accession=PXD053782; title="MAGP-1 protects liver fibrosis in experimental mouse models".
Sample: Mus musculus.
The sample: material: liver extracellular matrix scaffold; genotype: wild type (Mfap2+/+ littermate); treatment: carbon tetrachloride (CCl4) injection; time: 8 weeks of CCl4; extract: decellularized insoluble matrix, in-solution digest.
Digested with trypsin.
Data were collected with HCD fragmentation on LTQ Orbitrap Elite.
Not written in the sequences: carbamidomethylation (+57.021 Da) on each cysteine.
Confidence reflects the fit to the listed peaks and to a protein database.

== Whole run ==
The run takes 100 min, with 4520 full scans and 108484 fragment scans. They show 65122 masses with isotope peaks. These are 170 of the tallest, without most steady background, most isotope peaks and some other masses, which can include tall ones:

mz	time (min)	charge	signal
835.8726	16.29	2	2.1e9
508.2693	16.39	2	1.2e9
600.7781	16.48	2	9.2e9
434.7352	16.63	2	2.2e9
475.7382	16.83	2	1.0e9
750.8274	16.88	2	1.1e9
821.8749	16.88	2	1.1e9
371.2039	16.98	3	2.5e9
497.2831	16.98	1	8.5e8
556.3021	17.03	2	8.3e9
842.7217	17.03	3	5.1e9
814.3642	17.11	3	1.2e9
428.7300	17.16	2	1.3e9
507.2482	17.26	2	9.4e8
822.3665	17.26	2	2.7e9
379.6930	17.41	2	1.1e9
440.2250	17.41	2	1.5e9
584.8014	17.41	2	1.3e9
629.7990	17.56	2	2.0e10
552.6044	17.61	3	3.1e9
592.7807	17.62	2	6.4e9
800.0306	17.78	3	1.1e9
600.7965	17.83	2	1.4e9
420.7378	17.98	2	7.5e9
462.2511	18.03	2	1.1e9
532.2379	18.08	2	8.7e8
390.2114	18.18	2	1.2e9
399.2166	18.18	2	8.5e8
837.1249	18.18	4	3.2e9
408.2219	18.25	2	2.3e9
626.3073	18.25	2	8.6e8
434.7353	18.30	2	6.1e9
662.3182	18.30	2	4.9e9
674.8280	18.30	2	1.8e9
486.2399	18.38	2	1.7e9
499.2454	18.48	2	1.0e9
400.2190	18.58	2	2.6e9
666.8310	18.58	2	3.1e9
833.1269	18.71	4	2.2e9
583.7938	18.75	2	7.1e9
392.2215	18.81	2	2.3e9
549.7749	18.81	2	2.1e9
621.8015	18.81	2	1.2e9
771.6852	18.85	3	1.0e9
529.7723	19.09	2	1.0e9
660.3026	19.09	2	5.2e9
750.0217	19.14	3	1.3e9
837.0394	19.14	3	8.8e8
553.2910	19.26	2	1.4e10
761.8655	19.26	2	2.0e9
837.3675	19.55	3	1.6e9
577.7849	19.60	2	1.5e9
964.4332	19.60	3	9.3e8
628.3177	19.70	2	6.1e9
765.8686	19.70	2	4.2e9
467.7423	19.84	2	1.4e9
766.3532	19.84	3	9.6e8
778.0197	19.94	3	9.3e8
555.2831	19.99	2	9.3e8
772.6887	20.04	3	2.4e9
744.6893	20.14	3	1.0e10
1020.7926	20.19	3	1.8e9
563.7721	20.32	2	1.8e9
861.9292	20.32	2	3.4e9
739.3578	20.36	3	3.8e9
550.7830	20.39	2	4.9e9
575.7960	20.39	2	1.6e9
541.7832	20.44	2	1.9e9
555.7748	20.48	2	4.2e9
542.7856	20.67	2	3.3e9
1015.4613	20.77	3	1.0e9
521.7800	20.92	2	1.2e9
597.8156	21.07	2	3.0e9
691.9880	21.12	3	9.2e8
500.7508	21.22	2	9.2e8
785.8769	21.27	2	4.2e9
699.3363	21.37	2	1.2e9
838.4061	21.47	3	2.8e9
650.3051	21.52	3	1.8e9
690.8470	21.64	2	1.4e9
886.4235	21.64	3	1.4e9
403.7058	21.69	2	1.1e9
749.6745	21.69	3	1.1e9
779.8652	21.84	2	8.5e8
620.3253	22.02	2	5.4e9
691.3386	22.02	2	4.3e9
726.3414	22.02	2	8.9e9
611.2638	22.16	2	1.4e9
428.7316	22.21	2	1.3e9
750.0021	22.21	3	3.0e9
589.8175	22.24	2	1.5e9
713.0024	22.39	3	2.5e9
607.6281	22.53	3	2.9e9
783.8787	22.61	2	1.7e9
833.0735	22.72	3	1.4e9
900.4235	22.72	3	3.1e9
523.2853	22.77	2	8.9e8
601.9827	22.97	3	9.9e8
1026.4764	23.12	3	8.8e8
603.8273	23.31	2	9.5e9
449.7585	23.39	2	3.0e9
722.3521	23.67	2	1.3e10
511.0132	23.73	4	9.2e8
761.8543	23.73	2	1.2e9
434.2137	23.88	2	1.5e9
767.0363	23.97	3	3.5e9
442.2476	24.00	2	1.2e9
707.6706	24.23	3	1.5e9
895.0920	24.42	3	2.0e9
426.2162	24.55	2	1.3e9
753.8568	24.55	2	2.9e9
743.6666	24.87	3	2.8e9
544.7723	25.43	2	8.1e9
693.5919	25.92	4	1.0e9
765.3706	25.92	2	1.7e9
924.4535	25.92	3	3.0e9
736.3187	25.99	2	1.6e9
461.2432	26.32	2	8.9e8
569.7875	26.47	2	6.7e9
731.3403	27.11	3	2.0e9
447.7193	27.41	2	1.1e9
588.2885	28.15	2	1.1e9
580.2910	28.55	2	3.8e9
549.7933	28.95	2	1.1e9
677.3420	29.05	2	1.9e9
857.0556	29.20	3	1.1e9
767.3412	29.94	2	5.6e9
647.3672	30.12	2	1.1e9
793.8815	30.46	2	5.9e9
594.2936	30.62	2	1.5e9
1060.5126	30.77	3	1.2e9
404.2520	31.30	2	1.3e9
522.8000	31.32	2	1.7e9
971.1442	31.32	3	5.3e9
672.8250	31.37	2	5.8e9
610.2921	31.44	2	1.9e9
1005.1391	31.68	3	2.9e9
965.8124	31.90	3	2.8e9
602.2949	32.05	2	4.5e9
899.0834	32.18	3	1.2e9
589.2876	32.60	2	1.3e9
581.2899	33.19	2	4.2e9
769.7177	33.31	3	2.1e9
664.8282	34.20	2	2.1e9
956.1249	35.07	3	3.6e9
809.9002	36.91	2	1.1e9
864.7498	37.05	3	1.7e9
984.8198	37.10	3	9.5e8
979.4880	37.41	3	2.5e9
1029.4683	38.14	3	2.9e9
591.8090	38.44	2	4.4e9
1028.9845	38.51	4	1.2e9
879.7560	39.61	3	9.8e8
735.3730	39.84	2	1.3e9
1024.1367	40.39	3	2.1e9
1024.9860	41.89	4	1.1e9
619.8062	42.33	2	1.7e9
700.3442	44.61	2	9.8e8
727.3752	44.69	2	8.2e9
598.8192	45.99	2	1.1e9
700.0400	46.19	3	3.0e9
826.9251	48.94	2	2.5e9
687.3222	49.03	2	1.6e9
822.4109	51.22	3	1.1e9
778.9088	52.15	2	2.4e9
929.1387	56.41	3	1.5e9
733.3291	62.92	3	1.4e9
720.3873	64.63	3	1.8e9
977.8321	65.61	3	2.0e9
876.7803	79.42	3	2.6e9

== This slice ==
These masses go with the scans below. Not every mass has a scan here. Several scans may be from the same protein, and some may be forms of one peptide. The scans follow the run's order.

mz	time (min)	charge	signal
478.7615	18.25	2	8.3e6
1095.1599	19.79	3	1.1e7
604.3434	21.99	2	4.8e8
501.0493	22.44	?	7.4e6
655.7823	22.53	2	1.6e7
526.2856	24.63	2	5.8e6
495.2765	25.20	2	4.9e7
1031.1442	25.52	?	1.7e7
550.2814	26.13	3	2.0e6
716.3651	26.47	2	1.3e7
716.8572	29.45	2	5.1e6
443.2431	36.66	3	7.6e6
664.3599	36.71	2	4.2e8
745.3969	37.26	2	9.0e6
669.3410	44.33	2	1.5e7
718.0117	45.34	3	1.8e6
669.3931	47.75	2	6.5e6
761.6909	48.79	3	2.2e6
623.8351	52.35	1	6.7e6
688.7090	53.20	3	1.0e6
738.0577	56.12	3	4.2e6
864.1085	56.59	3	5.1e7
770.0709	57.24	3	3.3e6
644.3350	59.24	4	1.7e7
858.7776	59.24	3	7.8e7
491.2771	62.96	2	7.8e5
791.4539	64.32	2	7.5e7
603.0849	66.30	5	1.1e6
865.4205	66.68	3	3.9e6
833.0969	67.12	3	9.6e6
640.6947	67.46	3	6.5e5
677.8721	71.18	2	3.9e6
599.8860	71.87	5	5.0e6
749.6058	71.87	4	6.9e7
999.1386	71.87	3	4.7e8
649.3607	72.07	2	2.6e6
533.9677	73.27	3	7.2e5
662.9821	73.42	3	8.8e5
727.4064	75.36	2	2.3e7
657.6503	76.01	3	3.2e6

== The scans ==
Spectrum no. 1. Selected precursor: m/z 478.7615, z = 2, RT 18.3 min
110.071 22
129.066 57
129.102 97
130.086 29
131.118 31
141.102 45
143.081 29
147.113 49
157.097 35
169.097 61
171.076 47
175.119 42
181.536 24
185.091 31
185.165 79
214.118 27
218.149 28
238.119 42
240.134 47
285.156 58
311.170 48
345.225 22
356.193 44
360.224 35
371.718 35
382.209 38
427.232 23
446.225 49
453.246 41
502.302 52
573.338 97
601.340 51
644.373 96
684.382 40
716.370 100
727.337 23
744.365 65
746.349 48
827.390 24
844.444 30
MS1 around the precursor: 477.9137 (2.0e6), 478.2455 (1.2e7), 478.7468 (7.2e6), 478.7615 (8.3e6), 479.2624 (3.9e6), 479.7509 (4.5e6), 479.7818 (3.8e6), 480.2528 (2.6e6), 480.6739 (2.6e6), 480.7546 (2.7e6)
Putative peptide: GASPAAAAAAAK 99%
Source protein: Elastin (Eln, P54320)
Fragment matches:
y1 147.113
y2 218.149
y4 360.224
y6 502.302
y7 573.338
y8 644.373
b2 129.066
y1-H2O 129.102
y1-NH3 130.086
internal AAA 214.118
internal PAA 240.134
internal AAAA 285.156
internal PAAA 311.170
internal PAAAA 382.209
internal PAAAAA 453.246

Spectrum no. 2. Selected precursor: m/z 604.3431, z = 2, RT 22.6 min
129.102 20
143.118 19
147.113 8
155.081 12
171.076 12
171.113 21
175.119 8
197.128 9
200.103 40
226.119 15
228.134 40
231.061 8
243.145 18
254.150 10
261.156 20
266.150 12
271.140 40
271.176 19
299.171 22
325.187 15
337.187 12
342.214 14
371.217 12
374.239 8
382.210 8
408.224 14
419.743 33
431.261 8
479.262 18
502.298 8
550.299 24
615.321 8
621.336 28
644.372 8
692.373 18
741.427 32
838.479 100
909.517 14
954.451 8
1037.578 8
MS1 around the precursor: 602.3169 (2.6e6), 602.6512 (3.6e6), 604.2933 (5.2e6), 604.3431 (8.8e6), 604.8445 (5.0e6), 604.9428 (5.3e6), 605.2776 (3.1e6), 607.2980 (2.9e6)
Putative peptide: VAGAAPPAAAAAAAK 99%
Source protein: Elastin (Eln, P54320)
Fragment matches:
y1 147.113
y5 431.261
y6 502.298
y8 644.372
y9 741.427
y9++ 371.217
y10 838.479
y10++ 419.743
y11 909.517
y13 1037.578
b2 171.113
b3 228.134
b4 299.171
y1-H2O 129.102
y3-H2O 271.176
y4-H2O 342.214
a2 143.118
internal AGA 200.103
internal APP 266.150
internal AGAA 271.140
internal AAPP 337.187
internal PAAAA 382.210
internal PPAAA 408.224
internal PPAAAA 479.262

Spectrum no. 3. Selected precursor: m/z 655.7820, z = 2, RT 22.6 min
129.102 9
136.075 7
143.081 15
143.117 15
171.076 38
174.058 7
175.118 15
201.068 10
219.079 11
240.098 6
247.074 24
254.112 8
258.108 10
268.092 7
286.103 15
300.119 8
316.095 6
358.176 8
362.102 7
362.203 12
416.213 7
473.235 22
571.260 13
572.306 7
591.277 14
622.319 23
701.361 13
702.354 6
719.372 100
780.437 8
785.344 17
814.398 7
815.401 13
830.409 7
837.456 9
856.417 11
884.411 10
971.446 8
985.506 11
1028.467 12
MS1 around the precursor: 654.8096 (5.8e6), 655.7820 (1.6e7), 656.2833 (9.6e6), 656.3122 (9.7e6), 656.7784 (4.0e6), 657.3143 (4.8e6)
Putative peptide: MDS(fo)TEPPYSQK 60% or (fo)-MDSTEPPYSQK 20% or MDST(fo)EPPYSQK 10%
Source protein: Elongation factor 1-alpha 1 (Eef1a1, P10126)
Fragment matches, taking the likeliest candidate:
y3 362.203
y5 622.319
y6 719.372
b2 247.074
b3 362.102
y1-H2O 129.102
y6-H2O 701.361
y7-H2O 830.409
a2 219.079
internal PPY 358.176
Imm-Y 136.075

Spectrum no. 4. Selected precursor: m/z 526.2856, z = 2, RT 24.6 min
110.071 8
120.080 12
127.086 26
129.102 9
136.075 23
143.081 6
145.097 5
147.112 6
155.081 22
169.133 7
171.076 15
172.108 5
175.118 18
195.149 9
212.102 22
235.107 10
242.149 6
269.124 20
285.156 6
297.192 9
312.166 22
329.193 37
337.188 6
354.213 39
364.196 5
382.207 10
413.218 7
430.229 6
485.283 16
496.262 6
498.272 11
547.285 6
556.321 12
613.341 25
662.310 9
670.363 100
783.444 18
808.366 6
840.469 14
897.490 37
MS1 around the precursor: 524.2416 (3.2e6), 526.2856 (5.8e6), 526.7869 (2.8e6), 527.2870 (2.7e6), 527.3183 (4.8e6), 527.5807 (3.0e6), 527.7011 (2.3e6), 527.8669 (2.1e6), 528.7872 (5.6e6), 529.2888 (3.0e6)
Putative peptide: GPGGLGGAGVPGR 99%
Source protein: Elastin (Eln, P54320)
Fragment matches:
y1 175.118
y3 329.193
y5 485.283
y6 556.321
y7 613.341
y8 670.363
y9 783.444
y10 840.469
y11 897.490
b2 155.081
b3 212.102
b4 269.124
b5 382.207
y3-NH3 312.166
b5-H2O 364.196
a2 127.086
a5 354.213
internal GGLG 285.156

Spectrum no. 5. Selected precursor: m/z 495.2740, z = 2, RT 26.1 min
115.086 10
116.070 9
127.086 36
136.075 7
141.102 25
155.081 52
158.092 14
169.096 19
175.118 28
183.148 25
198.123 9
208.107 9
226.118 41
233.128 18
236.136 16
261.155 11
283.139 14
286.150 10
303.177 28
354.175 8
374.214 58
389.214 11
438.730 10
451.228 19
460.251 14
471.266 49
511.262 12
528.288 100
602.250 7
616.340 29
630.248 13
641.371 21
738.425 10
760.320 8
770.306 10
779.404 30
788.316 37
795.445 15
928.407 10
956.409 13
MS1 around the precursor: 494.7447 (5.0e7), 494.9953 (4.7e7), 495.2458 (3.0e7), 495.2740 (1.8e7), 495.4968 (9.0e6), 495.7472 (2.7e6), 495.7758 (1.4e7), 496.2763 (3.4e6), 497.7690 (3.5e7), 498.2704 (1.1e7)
Putative peptide: LPYGVAGAGGK 99%
Source protein: Elastin (Eln, P54320)
Fragment matches:
y3 261.155
y5 389.214
y6 460.251
y8 616.340
y9 779.404
y10++ 438.730
a2 183.148
Imm-Y 136.075

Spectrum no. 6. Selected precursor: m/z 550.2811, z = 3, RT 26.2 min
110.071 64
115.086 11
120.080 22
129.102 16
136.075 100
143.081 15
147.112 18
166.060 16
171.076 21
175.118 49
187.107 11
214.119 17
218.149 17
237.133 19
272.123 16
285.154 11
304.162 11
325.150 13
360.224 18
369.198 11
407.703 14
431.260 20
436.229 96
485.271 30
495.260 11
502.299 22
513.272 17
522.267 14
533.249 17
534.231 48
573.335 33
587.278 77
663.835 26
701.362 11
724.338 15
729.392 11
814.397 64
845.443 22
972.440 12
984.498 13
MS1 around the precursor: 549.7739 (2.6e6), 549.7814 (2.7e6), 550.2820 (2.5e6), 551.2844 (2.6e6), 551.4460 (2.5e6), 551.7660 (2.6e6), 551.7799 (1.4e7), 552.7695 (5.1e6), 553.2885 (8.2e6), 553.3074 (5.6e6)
Putative peptide: AGYPTGTGVGSQAAAAAAK 90%
Source protein: Elastin (Eln, P54320)
Fragment matches:
y1 147.112
y2 218.149
y4 360.224
y5 431.260
y6 502.299
y7 573.335
y10 845.443
y1-H2O 129.102
y6-NH3 485.271
y12-NH3 984.498
internal GVG 214.119
internal AAAA 285.154
Imm-Y 136.075

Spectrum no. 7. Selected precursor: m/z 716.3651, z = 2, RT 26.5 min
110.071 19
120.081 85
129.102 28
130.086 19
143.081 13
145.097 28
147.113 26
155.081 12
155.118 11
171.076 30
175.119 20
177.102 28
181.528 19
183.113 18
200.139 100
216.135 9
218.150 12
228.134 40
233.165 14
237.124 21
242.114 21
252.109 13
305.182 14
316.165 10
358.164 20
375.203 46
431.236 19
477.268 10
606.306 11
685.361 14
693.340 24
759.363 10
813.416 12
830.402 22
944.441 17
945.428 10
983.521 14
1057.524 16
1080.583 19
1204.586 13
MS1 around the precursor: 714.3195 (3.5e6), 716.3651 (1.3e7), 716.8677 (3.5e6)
Putative peptide: NLFLNHSETASAK 99%
Source protein: Haptoglobin (Hp, Q61646)
Fragment matches:
y1 147.113
y2 218.150
y3 305.182
y5 477.268
y6 606.306
y7 693.340
y8 830.402
y9 944.441
y10 1057.524
y11 1204.586
b2 228.134
b3 375.203
y1-H2O 129.102
y1-NH3 130.086
a2 200.139
internal NH 252.109
Imm-H 110.071
Imm-F 120.081

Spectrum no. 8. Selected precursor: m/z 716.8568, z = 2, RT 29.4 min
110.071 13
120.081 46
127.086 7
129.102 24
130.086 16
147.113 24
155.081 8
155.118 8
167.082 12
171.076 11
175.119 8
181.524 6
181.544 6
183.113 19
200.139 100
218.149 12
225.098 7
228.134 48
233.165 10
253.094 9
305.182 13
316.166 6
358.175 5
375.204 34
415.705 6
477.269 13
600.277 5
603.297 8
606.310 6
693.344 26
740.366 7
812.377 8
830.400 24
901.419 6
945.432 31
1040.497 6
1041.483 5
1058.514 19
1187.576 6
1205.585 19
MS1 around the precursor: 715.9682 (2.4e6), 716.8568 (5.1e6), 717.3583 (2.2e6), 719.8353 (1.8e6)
Against scan 7, this peptide measures about 0.98 Da heavier. The peaks in common include scan 7's b3, y1, y2, y3, y5, y6, y7 and y8. Shifted by that mass: that scan's y9 to 945.432, y10 to 1058.514, y11 to 1205.585.
Putative peptide: NLFLN(deam)HSETASAK 99%
Source protein: Haptoglobin (Hp, Q61646)
Fragment matches:
y1 147.113
y2 218.149
y3 305.182
y5 477.269
y6 606.310
y7 693.344
y8 830.400
y8++ 415.705
y9 945.432
y10 1058.514
y11 1205.585
y11++ 603.297
b2 228.134
b3 375.204
b6 740.366
y1-H2O 129.102
y1-NH3 130.086
y10-H2O 1040.497
y10-NH3 1041.483
y11-H2O 1187.576
b3-NH3 358.175
a2 200.139
internal HS 225.098
internal N(deam)H 253.094
Imm-H 110.071
Imm-F 120.081

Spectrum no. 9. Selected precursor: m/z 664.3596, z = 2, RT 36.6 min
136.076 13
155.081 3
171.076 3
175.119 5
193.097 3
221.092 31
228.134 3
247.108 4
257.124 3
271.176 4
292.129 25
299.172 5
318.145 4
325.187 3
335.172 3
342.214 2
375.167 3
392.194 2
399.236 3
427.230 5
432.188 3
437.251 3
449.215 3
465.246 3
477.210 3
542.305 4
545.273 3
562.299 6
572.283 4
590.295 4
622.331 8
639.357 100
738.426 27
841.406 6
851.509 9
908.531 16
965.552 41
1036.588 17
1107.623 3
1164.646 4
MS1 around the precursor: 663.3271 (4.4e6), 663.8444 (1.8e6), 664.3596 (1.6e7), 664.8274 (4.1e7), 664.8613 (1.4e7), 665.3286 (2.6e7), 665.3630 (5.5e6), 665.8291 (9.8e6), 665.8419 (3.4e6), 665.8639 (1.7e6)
Putative peptide: YGAAGGLVPGGPGVR 99%
Source protein: Elastin (Eln, P54320)
Fragment matches:
y1 175.119
y6 542.305
y7 639.357
y8 738.426
y9 851.509
y10 908.531
y11 965.552
y12 1036.588
y13 1107.623
y14 1164.646
b2 221.092
b3 292.129
b6 477.210
b7 590.295
y7-NH3 622.331
b7-H2O 572.283
a2 193.097
a6 449.215
a7 562.299
internal PG 155.081
internal GGL 228.134
internal GAAG 257.124
internal AGGL 299.172
internal PGGPGV 465.246
Imm-Y 136.076

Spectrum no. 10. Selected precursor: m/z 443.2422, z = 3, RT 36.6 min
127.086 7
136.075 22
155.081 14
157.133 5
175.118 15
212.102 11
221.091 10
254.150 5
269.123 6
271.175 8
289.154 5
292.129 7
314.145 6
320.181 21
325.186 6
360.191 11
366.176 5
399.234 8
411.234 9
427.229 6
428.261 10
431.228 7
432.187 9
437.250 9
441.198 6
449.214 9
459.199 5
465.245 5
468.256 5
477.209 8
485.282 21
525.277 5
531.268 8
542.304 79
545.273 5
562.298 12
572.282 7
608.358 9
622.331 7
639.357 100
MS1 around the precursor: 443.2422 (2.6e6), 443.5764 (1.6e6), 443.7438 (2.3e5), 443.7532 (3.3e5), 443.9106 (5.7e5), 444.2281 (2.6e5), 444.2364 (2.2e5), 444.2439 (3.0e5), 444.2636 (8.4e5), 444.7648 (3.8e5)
The same neutral mass as scan 9, at another charge and at about the same time. Recurring here: scan 9's b2, b3, b6, y1, y6 and y7.
Putative peptide: YGAAGGLVPGGPGVR 99%
Source protein: Elastin (Eln, P54320)
Fragment matches:
y1 175.118
y4 428.261
y5 485.282
y6 542.304
y7 639.357
y7++ 320.181
b2 221.091
b3 292.129
b6 477.209
y4-NH3 411.234
y5-NH3 468.256
y6-NH3 525.277
y7-NH3 622.331
b6-H2O 459.199
b7-H2O 572.282
a6 449.214
internal PG-CO 127.086
internal PG 155.081
internal PGG 212.102
internal VPG 254.150
internal GGPG 269.123
internal PGGPG 366.176
internal PGGPGV 465.245
Imm-Y 136.075

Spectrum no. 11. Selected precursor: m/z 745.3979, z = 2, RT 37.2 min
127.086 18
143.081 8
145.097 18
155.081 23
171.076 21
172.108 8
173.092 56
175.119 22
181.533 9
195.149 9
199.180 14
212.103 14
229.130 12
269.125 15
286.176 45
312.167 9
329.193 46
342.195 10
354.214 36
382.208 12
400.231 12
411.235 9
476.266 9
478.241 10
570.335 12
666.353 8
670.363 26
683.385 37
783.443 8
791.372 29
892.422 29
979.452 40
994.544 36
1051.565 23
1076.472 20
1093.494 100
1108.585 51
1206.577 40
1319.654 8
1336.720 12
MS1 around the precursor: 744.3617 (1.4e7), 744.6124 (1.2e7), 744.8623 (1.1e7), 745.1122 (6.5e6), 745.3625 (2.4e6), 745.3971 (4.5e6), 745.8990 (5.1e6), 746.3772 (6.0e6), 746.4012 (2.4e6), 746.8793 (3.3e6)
Against scan 4, this peptide measures about 438.22 Da heavier. Shared peaks include that scan's b2, b3, b4, b5, y1, y3, y8 and y9. Moved by the same mass: scan 4's y6 to 994.544 (y12 here), y7 to 1051.565 (y13 here).
Putative peptide: GPGGLGGPGGLGGAGVPGR 99%
Source protein: Elastin (Eln, P54320)
Fragment matches:
y1 175.119
y3 329.193
y8 670.363
y9 783.443
y12 994.544
y13 1051.565
y14 1108.585
b2 155.081
b3 212.103
b4 269.125
b5 382.208
y3-NH3 312.167
y4-NH3 411.235
b7-H2O 478.241
a2 127.086
a5 354.214

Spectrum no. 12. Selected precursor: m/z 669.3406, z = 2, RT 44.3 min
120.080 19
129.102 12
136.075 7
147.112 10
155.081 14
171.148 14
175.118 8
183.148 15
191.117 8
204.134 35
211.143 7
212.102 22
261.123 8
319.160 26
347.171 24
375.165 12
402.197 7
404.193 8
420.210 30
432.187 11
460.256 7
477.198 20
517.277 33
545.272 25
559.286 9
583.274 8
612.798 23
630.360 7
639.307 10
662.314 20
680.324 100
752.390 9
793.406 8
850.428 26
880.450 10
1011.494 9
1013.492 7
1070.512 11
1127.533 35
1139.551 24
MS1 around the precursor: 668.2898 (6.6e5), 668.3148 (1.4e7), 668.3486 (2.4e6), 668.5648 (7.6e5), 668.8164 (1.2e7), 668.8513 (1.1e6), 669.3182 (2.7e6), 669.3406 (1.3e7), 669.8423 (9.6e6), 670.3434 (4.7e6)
Putative peptide: LPGGYGLPYTN(deam)GK 99%
Source protein: Elastin (Eln, P54320)
Fragment matches:
y1 147.112
y2 204.134
y3 319.160
y4 420.210
y5 583.274
y6 680.324
y7 793.406
y8 850.428
y9 1013.492
y10 1070.512
y11 1127.533
y12++ 612.798
b2 211.143
b6 545.272
y1-H2O 129.102
y4-H2O 402.197
y6-H2O 662.314
a2 183.148
a6 517.277
internal PG 155.081
internal PGG 212.102
internal PY 261.123
internal PGGY 375.165
internal PGGYG 432.187
internal PYTN(deam) 477.198
Imm-Y 136.075

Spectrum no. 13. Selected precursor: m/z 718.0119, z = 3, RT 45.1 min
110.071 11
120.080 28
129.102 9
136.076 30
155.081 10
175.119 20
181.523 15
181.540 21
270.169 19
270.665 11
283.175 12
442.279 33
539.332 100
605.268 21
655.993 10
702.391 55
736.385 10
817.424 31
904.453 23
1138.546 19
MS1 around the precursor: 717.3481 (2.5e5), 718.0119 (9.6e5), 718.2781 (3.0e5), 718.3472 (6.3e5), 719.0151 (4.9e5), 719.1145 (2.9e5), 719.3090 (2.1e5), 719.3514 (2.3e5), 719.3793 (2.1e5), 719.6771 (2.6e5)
Putative peptide: VP(ox)GKPMCVESFSDYPPLGR 75% or VPGKPM(ox)CVESFSDYPPLGR 10% or VPGKP(ox)MCVESFSDYPPLGR 5%
Source protein: Elongation factor 1-alpha 1 (Eef1a1, P10126)
Fragment matches, taking the likeliest candidate:
y1 175.119
y4 442.279
y5 539.332
y5++ 270.169
y6 702.391
y7 817.424
y8 904.453
y10 1138.546
internal GKP 283.175
Imm-F 120.080
Imm-Y 136.076

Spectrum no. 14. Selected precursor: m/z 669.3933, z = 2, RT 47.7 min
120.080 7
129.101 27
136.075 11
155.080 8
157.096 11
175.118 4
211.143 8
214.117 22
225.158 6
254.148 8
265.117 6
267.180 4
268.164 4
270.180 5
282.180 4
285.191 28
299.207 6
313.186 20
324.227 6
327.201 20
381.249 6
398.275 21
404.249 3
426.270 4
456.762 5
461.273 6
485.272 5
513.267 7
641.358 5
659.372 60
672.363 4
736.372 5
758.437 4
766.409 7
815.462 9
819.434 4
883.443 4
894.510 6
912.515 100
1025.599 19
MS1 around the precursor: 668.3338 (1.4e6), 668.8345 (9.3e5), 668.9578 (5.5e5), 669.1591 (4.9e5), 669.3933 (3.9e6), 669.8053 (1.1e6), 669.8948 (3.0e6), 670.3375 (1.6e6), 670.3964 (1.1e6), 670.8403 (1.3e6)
Putative peptide: GVGVLPGVPTGTGVK 99%
Source protein: Elastin (Eln, P54320)
Fragment matches:
y4 404.249
y5 461.273
y7 659.372
y8 758.437
y9 815.462
y10 912.515
y10++ 456.762
y11 1025.599
b2 157.096
b3 214.117
b4 313.186
b5 426.270
y3-H2O 285.191
y7-H2O 641.358
y10-H2O 894.510
a2 129.101
a5 398.275
internal PG 155.080
internal LP 211.143
internal PGV 254.148
internal LPG 268.164
internal GVL 270.180
internal PTGTGV 513.267

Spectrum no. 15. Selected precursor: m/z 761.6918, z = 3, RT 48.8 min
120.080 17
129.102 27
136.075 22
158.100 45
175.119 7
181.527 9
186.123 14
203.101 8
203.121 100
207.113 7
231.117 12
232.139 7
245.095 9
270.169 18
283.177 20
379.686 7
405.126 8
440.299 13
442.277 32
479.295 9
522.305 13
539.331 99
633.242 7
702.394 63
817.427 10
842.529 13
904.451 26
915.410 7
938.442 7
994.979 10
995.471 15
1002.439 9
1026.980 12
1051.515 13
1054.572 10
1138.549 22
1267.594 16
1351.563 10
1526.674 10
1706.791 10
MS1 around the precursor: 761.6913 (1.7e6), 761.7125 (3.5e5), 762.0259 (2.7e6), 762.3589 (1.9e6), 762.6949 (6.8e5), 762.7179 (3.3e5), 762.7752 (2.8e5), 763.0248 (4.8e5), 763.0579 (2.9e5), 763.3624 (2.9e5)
Putative peptide: MVP(ox)GKPMCVESFSDYPPLGR 80% or MVPGKPM(ox)CVESFSDYPPLGR 10% or MVPGKP(ox)MCVESFSDYPPLGR 5%
Source protein: Elongation factor 1-alpha 1 (Eef1a1, P10126)
Fragment matches, taking the likeliest candidate:
y1 175.119
y2 232.139
y4 442.277
y5 539.331
y5++ 270.169
y6 702.394
y7 817.427
y8 904.451
y9 1051.515
y10 1138.549
y11 1267.594
y13 1526.674
y18++ 1026.980
b2 231.117
y5-NH3 522.305
a2 203.121
internal GK 186.123
internal GKP 283.177
Imm-F 120.080
Imm-Y 136.075

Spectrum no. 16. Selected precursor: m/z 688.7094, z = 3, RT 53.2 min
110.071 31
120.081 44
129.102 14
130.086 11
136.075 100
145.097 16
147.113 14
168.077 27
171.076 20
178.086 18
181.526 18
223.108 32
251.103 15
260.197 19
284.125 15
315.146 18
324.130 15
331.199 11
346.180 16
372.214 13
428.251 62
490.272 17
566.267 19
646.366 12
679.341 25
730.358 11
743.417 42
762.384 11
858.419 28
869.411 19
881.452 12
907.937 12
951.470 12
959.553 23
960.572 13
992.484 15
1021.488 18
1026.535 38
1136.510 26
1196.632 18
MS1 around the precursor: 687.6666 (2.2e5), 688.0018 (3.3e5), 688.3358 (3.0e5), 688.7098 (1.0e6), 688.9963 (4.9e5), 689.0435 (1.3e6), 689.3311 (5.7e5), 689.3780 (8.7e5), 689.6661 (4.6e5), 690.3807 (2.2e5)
Putative peptide: LEGHELPSELPAHLLPPSK 90%
Source protein: EH domain-containing protein 3 (Ehd3, Q9QXY6)
Fragment matches:
y1 147.113
y3 331.199
y4 428.251
y9 959.553
b5 566.267
b6 679.341
b9 992.484
b14++ 762.384
y1-H2O 129.102
y1-NH3 130.086
internal EGH 324.130
Imm-H 110.071

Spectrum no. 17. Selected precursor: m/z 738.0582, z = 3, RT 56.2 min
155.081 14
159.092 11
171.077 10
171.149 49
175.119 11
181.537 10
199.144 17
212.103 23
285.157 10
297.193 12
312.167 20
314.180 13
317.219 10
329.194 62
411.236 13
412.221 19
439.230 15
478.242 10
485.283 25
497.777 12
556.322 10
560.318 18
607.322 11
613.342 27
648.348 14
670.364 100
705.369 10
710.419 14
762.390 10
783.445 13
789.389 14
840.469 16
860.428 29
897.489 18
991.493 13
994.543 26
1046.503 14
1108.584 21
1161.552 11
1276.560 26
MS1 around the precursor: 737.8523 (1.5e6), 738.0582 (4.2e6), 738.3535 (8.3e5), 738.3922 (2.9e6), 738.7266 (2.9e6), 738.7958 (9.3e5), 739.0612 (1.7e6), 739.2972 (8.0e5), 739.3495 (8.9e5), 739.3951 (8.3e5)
Compared with scan 11, this peptide measures about 722.37 Da heavier. Shared peaks include scan 11's y1, y3, y8, y9, y12 and y14. Shifted by that mass: scan 11's b4 to 991.493 (b14 here).
Putative peptide: GGLGGPGGLGGPGGLGGPGGLGGAGVPGR 99%
Source protein: Elastin (Eln, P54320)
Fragment matches:
y1 175.119
y3 329.194
y5 485.283
y6 556.322
y7 613.342
y8 670.364
y9 783.445
y10 840.469
y11 897.489
y12 994.543
y12++ 497.777
y14 1108.584
b4 285.157
b6 439.230
b14 991.493
y3-NH3 312.167
y4-NH3 411.236
y10-NH3++ 412.221
b7-H2O 478.242
b9-H2O 648.348
b10-H2O 705.369
b11-H2O 762.390
internal GP 155.081
internal GGP 212.103

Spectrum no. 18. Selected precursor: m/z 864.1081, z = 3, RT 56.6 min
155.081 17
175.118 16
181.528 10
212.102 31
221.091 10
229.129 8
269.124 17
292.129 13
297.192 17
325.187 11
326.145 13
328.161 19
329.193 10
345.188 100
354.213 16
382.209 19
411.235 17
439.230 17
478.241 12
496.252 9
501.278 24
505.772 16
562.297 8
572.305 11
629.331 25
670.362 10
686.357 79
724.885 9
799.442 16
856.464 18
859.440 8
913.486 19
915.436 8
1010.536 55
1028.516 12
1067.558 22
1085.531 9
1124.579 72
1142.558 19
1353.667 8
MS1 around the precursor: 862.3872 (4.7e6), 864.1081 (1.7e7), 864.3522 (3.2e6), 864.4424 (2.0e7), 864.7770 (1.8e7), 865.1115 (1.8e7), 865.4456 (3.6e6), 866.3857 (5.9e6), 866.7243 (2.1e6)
Putative peptide: YGAAGGLGGPGGLGGPGGLGGPGGLGGAGVP(ox)GR 75% or anything else 25%
Source protein: Elastin (Eln, P54320), if the peptide is right
Fragment matches:
y1 175.118
y3 345.188
y5 501.278
y7 629.331
y8 686.357
y9 799.442
y10 856.464
y11 913.486
y12 1010.536
y12++ 505.772
y13 1067.558
y14 1124.579
y18++ 724.885
b2 221.091
b3 292.129
b12 915.436
b13 1028.516
b14 1085.531
b15 1142.558
y3-NH3 328.161
internal GP 155.081
internal GGP 212.102
internal GGPG 269.124
internal LGGP 325.187
internal PGGLG 382.209
internal PGGLGG 439.230

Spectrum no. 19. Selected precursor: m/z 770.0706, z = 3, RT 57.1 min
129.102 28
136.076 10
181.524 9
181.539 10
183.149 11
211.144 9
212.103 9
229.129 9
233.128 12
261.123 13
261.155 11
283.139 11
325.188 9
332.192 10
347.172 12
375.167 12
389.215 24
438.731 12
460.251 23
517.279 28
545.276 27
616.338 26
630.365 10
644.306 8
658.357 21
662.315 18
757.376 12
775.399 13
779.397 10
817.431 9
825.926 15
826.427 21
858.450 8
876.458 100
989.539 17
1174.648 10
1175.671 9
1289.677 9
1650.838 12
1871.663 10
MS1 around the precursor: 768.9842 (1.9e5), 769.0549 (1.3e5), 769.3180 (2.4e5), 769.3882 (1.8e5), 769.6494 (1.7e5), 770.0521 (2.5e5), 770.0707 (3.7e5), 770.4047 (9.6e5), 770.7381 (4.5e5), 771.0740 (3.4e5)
Against scan 12, this peptide measures about 970.52 Da heavier. The peaks in common include scan 12's b2 and b6. Shifted by that mass: scan 12's y2 to 1174.648 (y13 here), y3 to 1289.677 (y14 here), y6 to 1650.838 (y17 here).
Putative peptide: LPGGYGLPYTN(deam)GKLPYGVAGAGGK 90%
Source protein: Elastin (Eln, P54320)
Fragment matches:
y3 261.155
y4 332.192
y5 389.215
y6 460.251
y8 616.338
y9 779.397
y10 876.458
y10++ 438.731
y11 989.539
y13 1174.648
y14 1289.677
y17 1650.838
y17++ 825.926
b2 211.144
b4 325.188
b6 545.276
b7 658.357
y1-H2O 129.102
a2 183.149
a6 517.279
internal PGG 212.103
internal PY-CO 233.128
internal PY 261.123
internal PGGY 375.167
internal PYTN(deam)GK 662.315
Imm-Y 136.076
y17++ isotope 826.427

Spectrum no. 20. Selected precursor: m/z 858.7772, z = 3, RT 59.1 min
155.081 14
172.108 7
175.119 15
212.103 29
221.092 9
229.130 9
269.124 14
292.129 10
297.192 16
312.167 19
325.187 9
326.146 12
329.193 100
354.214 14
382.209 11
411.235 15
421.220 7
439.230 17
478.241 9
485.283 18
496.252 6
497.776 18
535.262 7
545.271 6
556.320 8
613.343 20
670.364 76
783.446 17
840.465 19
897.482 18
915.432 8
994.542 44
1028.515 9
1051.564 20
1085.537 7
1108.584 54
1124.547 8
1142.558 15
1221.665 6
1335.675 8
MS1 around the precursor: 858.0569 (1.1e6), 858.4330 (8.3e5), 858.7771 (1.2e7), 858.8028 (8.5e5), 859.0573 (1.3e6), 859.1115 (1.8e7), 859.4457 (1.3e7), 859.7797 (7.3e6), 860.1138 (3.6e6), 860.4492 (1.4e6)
Against scan 17, the neutral mass is about 362.16 Da heavier. The peaks in common include that scan's y7, y8, y9, y10, y11, y12, y12++ and y14.
Putative peptide: YGAAGGLGGPGGLGGPGGLGGPGGLGGAGVPGR 99%
Source protein: Elastin (Eln, P54320)
Fragment matches:
y1 175.119
y3 329.193
y5 485.283
y6 556.320
y7 613.343
y8 670.364
y9 783.446
y10 840.465
y11 897.482
y12 994.542
y12++ 497.776
y13 1051.564
y14 1108.584
y15 1221.665
b2 221.092
b3 292.129
b12 915.432
b13 1028.515
b14 1085.537
b15 1142.558
y3-NH3 312.167
y4-NH3 411.235
b15-H2O 1124.547
internal GP 155.081
internal GGP 212.103
internal GGPG 269.124
internal LGGP 325.187
internal PGGLG 382.209
internal PGGLGG 439.230

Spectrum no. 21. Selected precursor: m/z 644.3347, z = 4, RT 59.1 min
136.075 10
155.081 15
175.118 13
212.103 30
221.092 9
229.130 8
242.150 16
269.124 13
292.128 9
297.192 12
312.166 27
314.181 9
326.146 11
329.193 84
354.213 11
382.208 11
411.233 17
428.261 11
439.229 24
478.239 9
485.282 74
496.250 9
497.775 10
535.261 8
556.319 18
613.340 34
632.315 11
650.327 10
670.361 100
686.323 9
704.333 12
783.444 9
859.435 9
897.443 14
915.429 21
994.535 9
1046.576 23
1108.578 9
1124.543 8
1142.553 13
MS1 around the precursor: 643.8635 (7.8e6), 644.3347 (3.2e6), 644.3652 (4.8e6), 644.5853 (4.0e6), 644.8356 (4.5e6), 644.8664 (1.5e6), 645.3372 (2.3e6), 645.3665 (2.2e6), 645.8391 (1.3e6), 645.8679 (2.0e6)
Same neutral mass as scan 20, in a different charge state and at about the same time. Shared peaks include scan 20's y5, y6, y7, y8, y9, y12, y12++ and y14.
Putative peptide: YGAAGGLGGPGGLGGPGGLGGPGGLGGAGVPGR 90%
Source protein: Elastin (Eln, P54320)
Fragment matches:
y1 175.118
y3 329.193
y4 428.261
y5 485.282
y6 556.319
y7 613.340
y8 670.361
y9 783.444
y12 994.535
y12++ 497.775
y14 1108.578
b2 221.092
b3 292.128
b9 704.333
b12 915.429
b15 1142.553
y3-NH3 312.166
y4-NH3 411.233
b9-H2O 686.323
b15-H2O 1124.543
internal GP 155.081
internal GGP 212.103
internal GGPG 269.124
internal PGGLG 382.208
internal PGGLGG 439.229
Imm-Y 136.075

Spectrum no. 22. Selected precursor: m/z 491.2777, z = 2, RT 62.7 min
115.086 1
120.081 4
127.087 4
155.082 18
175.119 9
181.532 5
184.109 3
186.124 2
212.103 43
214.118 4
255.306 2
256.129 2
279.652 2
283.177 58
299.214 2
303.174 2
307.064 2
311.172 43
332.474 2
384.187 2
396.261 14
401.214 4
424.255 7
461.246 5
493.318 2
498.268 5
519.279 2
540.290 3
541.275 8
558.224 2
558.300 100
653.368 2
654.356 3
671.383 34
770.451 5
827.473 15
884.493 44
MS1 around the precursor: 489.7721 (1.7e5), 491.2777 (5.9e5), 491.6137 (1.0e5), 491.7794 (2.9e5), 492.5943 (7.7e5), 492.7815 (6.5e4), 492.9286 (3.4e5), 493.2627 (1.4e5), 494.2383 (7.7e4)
Putative peptide: PGGVLPGTGAR 99%
Source protein: Elastin (Eln, P54320)
Fragment matches:
y1 175.119
y3 303.174
y5 461.246
y6 558.300
y6++ 279.652
y7 671.383
y8 770.451
y9 827.473
y10 884.493
b2 155.082
b3 212.103
b4 311.172
b5 424.255
y6-H2O 540.290
y6-NH3 541.275
y7-H2O 653.368
y7-NH3 654.356
a2 127.087
a3 184.109
a4 283.177
a5 396.261
internal GGV 214.118
internal PGT 256.129
internal PGTGA 384.187

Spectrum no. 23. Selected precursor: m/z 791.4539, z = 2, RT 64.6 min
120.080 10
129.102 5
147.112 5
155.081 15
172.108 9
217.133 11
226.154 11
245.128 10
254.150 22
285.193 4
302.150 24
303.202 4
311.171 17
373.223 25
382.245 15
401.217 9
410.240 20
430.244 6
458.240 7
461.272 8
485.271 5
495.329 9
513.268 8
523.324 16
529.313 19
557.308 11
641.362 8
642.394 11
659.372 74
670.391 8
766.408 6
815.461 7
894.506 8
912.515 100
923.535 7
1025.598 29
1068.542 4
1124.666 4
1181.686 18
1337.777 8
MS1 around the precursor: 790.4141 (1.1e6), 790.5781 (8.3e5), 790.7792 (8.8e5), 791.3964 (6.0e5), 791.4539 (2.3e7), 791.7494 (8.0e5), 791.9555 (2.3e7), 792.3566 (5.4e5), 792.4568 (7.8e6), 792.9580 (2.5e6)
Compared with scan 14, the neutral mass is about 244.12 Da heavier. Recurring here: scan 14's y5, y7, y9, y10 and y11. Moved by the same mass: scan 14's b2 to 401.217 (b4 here), b3 to 458.240 (b5 here), b4 to 557.308 (b6 here), b5 to 670.391 (b7 here).
Putative peptide: FPGVGVLPGVPTGTGVK 99%
Source protein: Elastin (Eln, P54320)
Fragment matches:
y1 147.112
y3 303.202
y5 461.272
y7 659.372
y9 815.461
y10 912.515
y11 1025.598
y12 1124.666
y13 1181.686
y15 1337.777
b2 245.128
b3 302.150
b4 401.217
b5 458.240
b6 557.308
b7 670.391
b10 923.535
y1-H2O 129.102
y3-H2O 285.193
y7-H2O 641.362
y10-H2O 894.506
a2 217.133
a4 373.223
a5 430.244
a6 529.313
a7 642.394
internal PG 155.081
internal PGV 254.150
internal PGVG 311.171
internal PGVGV 410.240
internal PTGTGV 513.268
internal PGVGVL 523.324
Imm-F 120.080

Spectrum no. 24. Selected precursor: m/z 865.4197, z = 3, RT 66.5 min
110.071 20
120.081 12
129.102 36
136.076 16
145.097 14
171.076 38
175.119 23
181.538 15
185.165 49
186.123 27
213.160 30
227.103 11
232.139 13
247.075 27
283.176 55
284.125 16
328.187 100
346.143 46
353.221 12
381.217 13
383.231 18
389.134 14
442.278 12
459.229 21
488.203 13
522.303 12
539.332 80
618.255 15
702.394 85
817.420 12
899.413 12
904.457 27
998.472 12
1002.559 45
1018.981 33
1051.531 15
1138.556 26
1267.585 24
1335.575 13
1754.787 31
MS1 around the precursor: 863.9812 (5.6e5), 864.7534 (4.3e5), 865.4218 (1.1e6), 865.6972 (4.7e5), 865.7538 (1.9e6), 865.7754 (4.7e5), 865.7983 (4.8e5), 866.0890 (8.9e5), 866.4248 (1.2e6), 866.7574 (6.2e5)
Putative peptide: IVDMVPGKPMCVESFSDYPPLGR 99%
Source protein: Elongation factor 1-alpha 1 (Eef1a1, P10126)
Fragment matches:
y1 175.119
y2 232.139
y4 442.278
y5 539.332
y6 702.394
y7 817.420
y8 904.457
y9 1051.531
y10 1138.556
y11 1267.585
y15 1754.787
y18++ 1018.981
b2 213.160
b3 328.187
b4 459.229
y5-NH3 522.303
a2 185.165
internal GK 186.123
internal DM 247.075
internal PGK 283.176
internal VDM 346.143
internal PMC 389.134
internal PMCV 488.203
Imm-F 120.081
Imm-Y 136.076

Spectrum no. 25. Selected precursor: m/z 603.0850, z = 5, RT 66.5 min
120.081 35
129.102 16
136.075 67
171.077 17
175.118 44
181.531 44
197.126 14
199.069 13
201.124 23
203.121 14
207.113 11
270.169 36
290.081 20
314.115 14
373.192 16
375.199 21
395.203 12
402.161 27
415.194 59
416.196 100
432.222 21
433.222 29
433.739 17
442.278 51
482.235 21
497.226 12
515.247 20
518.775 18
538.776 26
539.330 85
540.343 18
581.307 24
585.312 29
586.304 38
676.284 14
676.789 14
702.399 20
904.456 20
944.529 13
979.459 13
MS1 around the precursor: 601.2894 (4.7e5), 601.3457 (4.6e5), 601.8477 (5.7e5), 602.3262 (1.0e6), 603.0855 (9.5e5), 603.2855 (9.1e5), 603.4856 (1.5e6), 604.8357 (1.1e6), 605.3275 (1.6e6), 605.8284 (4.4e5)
Putative peptide: SGDAAIVDMVPGKPM(ox)CVESFSDYPPLGR 45% or SGDAAIVDM(ox)VPGKPMCVESFSDYPPLGR 45%
Source protein: Elongation factor 1-alpha 1 (Eef1a1, P10126)
Fragment matches, taking the likeliest candidate:
y1 175.118
y4 442.278
y5 539.330
y5++ 270.169
y6 702.399
y8 904.456
b5 402.161
b6 515.247
internal KPM(ox) 373.192
Imm-F 120.081
Imm-Y 136.075

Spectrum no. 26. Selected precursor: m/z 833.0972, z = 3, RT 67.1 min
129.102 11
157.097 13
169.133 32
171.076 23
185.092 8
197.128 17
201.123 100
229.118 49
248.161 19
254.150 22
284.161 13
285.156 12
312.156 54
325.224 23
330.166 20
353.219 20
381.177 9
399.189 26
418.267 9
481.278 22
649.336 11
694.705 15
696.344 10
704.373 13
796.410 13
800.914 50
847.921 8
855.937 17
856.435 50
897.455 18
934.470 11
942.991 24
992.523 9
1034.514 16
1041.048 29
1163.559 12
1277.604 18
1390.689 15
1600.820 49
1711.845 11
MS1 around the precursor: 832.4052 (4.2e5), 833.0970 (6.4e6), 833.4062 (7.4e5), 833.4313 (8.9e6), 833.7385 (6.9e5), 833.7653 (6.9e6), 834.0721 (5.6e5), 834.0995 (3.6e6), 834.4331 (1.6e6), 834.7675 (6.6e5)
Putative peptide: N(deam)LTSPVGVQPILNEHTFCAGLTK 98%
Source protein: Haptoglobin (Hp, Q61646)
Fragment matches:
y2 248.161
y4 418.267
y6 649.336
y7 796.410
y9 1034.514
y10 1163.559
y11 1277.604
y12 1390.689
y17++ 942.991
y18++ 992.523
y19++ 1041.048
b2 229.118
b3 330.166
b9 897.455
b15 1600.820
b15++ 800.914
y1-H2O 129.102
y15-NH3 1711.845
y15-H2O++ 855.937
y15-NH3++ 856.435
y17-NH3++ 934.470
b3-H2O 312.156
b4-H2O 399.189
a2 201.123
internal VG 157.097
internal PV-CO 169.133
internal SP 185.092
internal PV 197.128
internal PVG 254.150
internal SPV 284.161
internal GVQ 285.156
internal PVGV 353.219
internal PVGVQ 481.278
internal PILNEH 704.373

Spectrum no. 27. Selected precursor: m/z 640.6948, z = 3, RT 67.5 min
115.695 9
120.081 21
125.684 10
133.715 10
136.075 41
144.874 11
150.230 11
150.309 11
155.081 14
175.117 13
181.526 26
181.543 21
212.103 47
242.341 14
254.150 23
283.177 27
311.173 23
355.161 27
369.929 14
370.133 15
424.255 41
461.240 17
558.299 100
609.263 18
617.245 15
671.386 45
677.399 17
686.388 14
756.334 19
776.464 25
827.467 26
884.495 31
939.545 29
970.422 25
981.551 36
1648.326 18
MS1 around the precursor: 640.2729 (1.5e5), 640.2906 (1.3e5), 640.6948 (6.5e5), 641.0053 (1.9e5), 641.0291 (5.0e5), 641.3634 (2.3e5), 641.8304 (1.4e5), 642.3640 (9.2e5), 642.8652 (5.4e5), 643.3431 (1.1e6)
Relative to scan 22, the neutral mass is about 938.52 Da heavier. Shared peaks include scan 22's y1, y5, y6, y7, y9 and y10.
Putative peptide: VPGVGLPGVYPGGVLPGTGAR 99%
Source protein: Elastin (Eln, P54320)
Fragment matches:
y1 175.117
y5 461.240
y6 558.299
y7 671.386
y9 827.467
y10 884.495
y11 981.551
b3 254.150
b8 677.399
b9 776.464
b10 939.545
internal PG 155.081
internal PGG 212.103
internal PGVG 311.173
internal PGVGL 424.255
Imm-Y 136.075

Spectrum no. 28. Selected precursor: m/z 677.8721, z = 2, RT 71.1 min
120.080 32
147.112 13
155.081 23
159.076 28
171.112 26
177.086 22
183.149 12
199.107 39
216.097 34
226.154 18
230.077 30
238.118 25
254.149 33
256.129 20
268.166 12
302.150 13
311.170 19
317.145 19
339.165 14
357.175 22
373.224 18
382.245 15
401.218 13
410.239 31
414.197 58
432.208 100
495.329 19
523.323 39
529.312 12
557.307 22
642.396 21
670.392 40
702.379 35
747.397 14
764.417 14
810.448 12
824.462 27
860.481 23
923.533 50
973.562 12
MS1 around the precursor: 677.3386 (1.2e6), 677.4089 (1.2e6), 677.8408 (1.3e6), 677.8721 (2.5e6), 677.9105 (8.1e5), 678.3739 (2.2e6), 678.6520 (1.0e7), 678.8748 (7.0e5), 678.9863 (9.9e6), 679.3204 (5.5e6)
Against scan 23, the neutral mass is about 227.16 Da lighter. Shared peaks include scan 23's b3, b4, b6, b7 and b10. Shifted by that mass: scan 23's y7 to 432.208 (y5 here).
Putative peptide: FPGVGVLPGVPTGTG 99%
Source protein: Elastin (Eln, P54320)
Fragment matches:
y2 177.086
y5 432.208
b3 302.150
b4 401.218
b6 557.307
b7 670.392
b9 824.462
b10 923.533
y2-H2O 159.076
y3-H2O 216.097
y4-H2O 317.145
y5-H2O 414.197
a4 373.224
a6 529.312
a7 642.396
internal PG 155.081
internal PT-CO 171.112
internal PT 199.107
internal PTG-H2O 238.118
internal PGV 254.149
internal PTG 256.129
internal LPG 268.166
internal PGVG 311.170
internal PTGT 357.175
internal PGVGV 410.239
internal PGVGVL 523.323
Imm-F 120.080

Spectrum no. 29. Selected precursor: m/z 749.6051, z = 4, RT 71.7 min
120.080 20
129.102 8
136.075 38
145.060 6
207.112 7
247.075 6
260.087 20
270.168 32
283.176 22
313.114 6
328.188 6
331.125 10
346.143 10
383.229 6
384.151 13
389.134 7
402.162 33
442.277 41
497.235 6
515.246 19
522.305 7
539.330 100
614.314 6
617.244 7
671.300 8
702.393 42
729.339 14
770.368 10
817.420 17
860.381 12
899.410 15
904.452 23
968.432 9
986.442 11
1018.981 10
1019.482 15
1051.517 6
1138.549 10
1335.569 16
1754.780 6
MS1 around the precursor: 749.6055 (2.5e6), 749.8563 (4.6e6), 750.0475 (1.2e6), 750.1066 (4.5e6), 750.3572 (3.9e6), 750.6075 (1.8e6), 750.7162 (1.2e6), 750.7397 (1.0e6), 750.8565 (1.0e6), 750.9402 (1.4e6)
Against scan 24, the neutral mass is about 401.15 Da heavier. Shared peaks include scan 24's y5, y6, y7, y8, y9, y10, y15 and y18++. Moved by the same mass: that scan's b2 to 614.314 (b7 here), b3 to 729.339 (b8 here), b4 to 860.381 (b9 here).
Putative peptide: SGDAAIVDMVPGKPMCVESFSDYPPLGR 99%
Source protein: Elongation factor 1-alpha 1 (Eef1a1, P10126)
Fragment matches:
y4 442.277
y5 539.330
y5++ 270.168
y6 702.393
y7 817.420
y8 904.452
y9 1051.517
y10 1138.549
y15 1754.780
y18++ 1018.981
b2 145.060
b3 260.087
b4 331.125
b5 402.162
b6 515.246
b7 614.314
b8 729.339
b9 860.381
y5-NH3 522.305
b4-H2O 313.114
b5-H2O 384.151
b6-H2O 497.235
internal DM 247.075
internal PGK 283.176
internal IVD 328.188
internal VDM 346.143
internal PMCVE 617.244
internal PGKPMC 671.300
Imm-F 120.080
Imm-Y 136.075
y18++ isotope 1019.482

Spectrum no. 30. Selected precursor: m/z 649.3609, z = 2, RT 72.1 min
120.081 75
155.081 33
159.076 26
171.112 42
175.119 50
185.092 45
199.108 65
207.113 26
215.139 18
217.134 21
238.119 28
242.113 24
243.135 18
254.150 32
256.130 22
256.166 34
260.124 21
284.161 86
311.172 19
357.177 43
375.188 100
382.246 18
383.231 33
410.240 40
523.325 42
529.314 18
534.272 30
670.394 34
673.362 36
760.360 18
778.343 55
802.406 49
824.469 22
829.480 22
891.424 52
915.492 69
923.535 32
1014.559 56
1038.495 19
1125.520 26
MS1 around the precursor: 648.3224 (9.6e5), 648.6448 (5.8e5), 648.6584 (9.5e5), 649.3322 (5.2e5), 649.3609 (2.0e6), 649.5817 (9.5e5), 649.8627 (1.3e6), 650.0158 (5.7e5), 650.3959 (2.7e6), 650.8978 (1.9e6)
Relative to scan 28, the neutral mass is about 57.02 Da lighter. The peaks in common include that scan's b7, b9 and b10. Shifted by that mass: scan 28's y5 to 375.188 (y4 here).
Putative peptide: FPGVGVLPGVPTGT 60% or anything else 40%
Source protein: Elastin (Eln, P54320), if the peptide is right
Fragment matches:
y4 375.188
b7 670.394
b9 824.469
b10 923.535
y2-H2O 159.076
y3-H2O 260.124
y4-H2O 357.177
a2 217.134
internal PTG-H2O 238.119
internal PGV 254.150
internal PTG 256.130
internal VGV 256.166
internal PGVG 311.172
internal PGVGV 410.240
internal PGVGVL 523.325
Imm-F 120.081

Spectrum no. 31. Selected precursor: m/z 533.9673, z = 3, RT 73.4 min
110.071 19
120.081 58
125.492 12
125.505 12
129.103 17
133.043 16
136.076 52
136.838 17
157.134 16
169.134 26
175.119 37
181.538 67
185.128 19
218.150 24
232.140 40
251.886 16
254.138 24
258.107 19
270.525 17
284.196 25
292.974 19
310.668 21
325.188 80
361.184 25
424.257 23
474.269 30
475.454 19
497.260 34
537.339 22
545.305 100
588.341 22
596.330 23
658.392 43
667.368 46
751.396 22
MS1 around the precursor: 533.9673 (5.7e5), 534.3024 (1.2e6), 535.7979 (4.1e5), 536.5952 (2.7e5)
Putative peptide: LGILGLCNTLAIEGR 99%
Source protein: Peroxisomal multifunctional enzyme type 2 (Hsd17b4, P51660)
Fragment matches:
y1 175.119
y2 232.140
y3 361.184
y4 474.269
y5 545.305
y6 658.392
b3 284.196
Imm-C(cam) 133.043

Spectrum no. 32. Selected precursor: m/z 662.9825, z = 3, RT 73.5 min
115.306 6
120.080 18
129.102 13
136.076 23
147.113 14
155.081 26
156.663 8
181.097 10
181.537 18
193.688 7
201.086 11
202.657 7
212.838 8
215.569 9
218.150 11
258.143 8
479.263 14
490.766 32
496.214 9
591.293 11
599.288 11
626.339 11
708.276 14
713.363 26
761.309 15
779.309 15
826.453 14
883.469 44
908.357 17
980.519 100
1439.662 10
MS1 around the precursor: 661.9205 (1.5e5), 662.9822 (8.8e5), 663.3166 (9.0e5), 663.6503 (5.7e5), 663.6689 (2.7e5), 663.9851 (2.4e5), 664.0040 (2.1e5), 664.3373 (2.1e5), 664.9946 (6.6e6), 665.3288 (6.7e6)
Putative peptide: SMM(ox)N(deam)GGLAEVPGLSFNFAK 55% or SM(ox)MN(deam)GGLAEVPGLSFNFAK 40%
Source protein: Peroxisomal multifunctional enzyme type 2 (Hsd17b4, P51660)
Fragment matches, taking the likeliest candidate:
y1 147.113
y2 218.150
y4 479.263
y5 626.339
y6 713.363
y7 826.453
y8 883.469
y9 980.519
y9++ 490.766
b7 708.276
b8 779.309
b9 908.357
y1-H2O 129.102
b8-H2O 761.309
internal PG 155.081
internal AE 201.086
internal GLS 258.143
Imm-F 120.080

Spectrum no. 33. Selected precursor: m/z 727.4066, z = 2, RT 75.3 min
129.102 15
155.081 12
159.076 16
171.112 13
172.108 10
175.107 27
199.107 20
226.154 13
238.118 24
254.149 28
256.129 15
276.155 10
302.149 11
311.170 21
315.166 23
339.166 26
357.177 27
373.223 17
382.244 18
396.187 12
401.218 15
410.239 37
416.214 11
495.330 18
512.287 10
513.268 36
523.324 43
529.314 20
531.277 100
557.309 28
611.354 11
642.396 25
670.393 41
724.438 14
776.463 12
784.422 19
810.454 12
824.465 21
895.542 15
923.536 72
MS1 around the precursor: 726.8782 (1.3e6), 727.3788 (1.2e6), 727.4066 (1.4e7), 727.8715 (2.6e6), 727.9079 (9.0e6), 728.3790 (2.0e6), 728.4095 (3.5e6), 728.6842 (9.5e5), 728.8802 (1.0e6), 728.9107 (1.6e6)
Relative to scan 28, this peptide measures about 99.07 Da heavier. Shared peaks include that scan's b3, b4, b6, b7, b9 and b10. Moved by the same mass: scan 28's y2 to 276.155 (y3 here), y5 to 531.277 (y6 here).
Putative peptide: FPGVGVLPGVPTGTGV 99%
Source protein: Elastin (Eln, P54320)
Fragment matches:
y2 175.107
y3 276.155
y6 531.277
y9 784.422
b3 302.149
b4 401.218
b6 557.309
b7 670.393
b9 824.465
b10 923.536
y4-H2O 315.166
y5-H2O 416.214
y6-H2O 513.268
a4 373.223
a6 529.314
a7 642.396
a10 895.542
internal PG 155.081
internal TG 159.076
internal PT-CO 171.112
internal PT 199.107
internal PTG-H2O 238.118
internal PGV 254.149
internal PTG 256.129
internal PGVG 311.170
internal PTGT 357.177
internal PGVGV 410.239
internal PGVGVL 523.324

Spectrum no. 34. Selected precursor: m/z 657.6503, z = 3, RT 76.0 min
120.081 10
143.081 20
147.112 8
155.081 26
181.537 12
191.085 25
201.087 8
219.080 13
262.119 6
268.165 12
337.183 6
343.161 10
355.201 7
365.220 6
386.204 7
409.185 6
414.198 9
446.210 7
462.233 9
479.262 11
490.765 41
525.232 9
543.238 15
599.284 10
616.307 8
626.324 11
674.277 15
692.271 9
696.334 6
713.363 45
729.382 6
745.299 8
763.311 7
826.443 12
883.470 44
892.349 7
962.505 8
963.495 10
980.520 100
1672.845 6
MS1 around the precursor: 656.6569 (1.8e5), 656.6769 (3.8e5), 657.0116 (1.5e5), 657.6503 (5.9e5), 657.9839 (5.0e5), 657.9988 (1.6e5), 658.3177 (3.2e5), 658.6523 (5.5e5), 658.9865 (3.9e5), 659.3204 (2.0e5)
Putative peptide: SMMN(deam)GGLAEVPGLSFNFAK 90%
Source protein: Peroxisomal multifunctional enzyme type 2 (Hsd17b4, P51660)
Fragment matches:
y1 147.112
y3 365.220
y4 479.262
y5 626.324
y6 713.363
y7 826.443
y8 883.470
y9 980.520
y9++ 490.765
b2 219.080
b7 692.271
b8 763.311
b9 892.349
y4-NH3 462.233
y6-NH3 696.334
y9-H2O 962.505
y9-NH3 963.495
b7-H2O 674.277
b8-H2O 745.299
a2 191.085
internal PG 155.081
internal AE 201.087
internal FN 262.119
internal PGL 268.165
internal N(deam)GGL 343.161
internal FNF 409.185
internal PGLSFN 616.307
Imm-F 120.081

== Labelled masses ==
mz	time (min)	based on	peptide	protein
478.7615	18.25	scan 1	GASPAAAAAAAK	Eln
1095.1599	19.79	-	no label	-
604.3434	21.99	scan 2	VAGAAPPAAAAAAAK	Eln
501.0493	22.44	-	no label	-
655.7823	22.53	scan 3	MDS(fo)TEPPYSQK (site uncertain)	Eef1a1
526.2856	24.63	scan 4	GPGGLGGAGVPGR	Eln
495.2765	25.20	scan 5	LPYGVAGAGGK	Eln
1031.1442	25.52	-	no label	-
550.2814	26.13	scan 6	AGYPTGTGVGSQAAAAAAK	Eln
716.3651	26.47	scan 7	NLFLNHSETASAK	Hp
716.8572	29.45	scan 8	NLFLN(deam)HSETASAK	Hp
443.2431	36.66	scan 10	YGAAGGLVPGGPGVR	Eln
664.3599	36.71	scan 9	YGAAGGLVPGGPGVR	Eln
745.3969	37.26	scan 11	GPGGLGGPGGLGGAGVPGR	Eln
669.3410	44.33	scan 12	LPGGYGLPYTN(deam)GK	Eln
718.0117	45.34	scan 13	VP(ox)GKPMCVESFSDYPPLGR (site uncertain)	Eef1a1
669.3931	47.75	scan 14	GVGVLPGVPTGTGVK	Eln
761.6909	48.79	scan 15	MVP(ox)GKPMCVESFSDYPPLGR (site uncertain)	Eef1a1
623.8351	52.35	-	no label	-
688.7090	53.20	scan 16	LEGHELPSELPAHLLPPSK	Ehd3
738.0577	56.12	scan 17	GGLGGPGGLGGPGGLGGPGGLGGAGVPGR	Eln
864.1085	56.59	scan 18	YGAAGGLGGPGGLGGPGGLGGPGGLGGAGVP(ox)GR (uncertain)	Eln, if the peptide is right
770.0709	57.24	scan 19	LPGGYGLPYTN(deam)GKLPYGVAGAGGK	Eln
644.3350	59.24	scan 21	YGAAGGLGGPGGLGGPGGLGGPGGLGGAGVPGR	Eln
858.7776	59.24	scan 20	YGAAGGLGGPGGLGGPGGLGGPGGLGGAGVPGR	Eln
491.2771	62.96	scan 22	PGGVLPGTGAR	Eln
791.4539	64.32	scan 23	FPGVGVLPGVPTGTGVK	Eln
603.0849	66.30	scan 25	SGDAAIVDMVPGKPM(ox)CVESFSDYPPLGR (site uncertain)	Eef1a1
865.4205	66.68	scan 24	IVDMVPGKPMCVESFSDYPPLGR	Eef1a1
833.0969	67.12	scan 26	N(deam)LTSPVGVQPILNEHTFCAGLTK	Hp
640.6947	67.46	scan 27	VPGVGLPGVYPGGVLPGTGAR	Eln
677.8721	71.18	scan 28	FPGVGVLPGVPTGTG	Eln
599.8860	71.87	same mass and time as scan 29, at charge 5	SGDAAIVDMVPGKPMCVESFSDYPPLGR	Eef1a1
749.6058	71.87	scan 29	SGDAAIVDMVPGKPMCVESFSDYPPLGR	Eef1a1
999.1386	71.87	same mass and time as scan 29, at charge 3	SGDAAIVDMVPGKPMCVESFSDYPPLGR	Eef1a1
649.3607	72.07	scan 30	FPGVGVLPGVPTGT (uncertain)	Eln, if the peptide is right
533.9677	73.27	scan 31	LGILGLCNTLAIEGR	Hsd17b4
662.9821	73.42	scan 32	SMM(ox)N(deam)GGLAEVPGLSFNFAK (site uncertain)	Hsd17b4
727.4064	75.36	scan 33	FPGVGVLPGVPTGTGV	Eln
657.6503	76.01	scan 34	SMMN(deam)GGLAEVPGLSFNFAK	Hsd17b4

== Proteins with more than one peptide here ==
- Scans 1, 2, 4, 5, 6, 9, 10, 11, 12, 14, 17, 19, 20, 21, 22, 23, 27, 28 and 33: 17 peptides of Elastin (Eln, P54320). These scans cover residues 202-239, 276-318, 372-386, 470-481 and 672-719 of its 860 residues. Scans 18 and 30 may belong here too.
- Scans 3, 13, 15, 24, 25 and 29: 5 peptides of Elongation factor 1-alpha 1 (Eef1a1, P10126). These scans cover residues 155-165 and 396-423 of its 462 residues.
- Scans 7, 8 and 26: 2 peptides of Haptoglobin (Hp, Q61646). These scans cover residues 144-156 and 264-286 of its 347 residues.
- Scans 31, 32 and 34: 2 peptides of Peroxisomal multifunctional enzyme type 2 (Hsd17b4, P51660). These scans cover residues 169-183 and 384-402 of its 735 residues.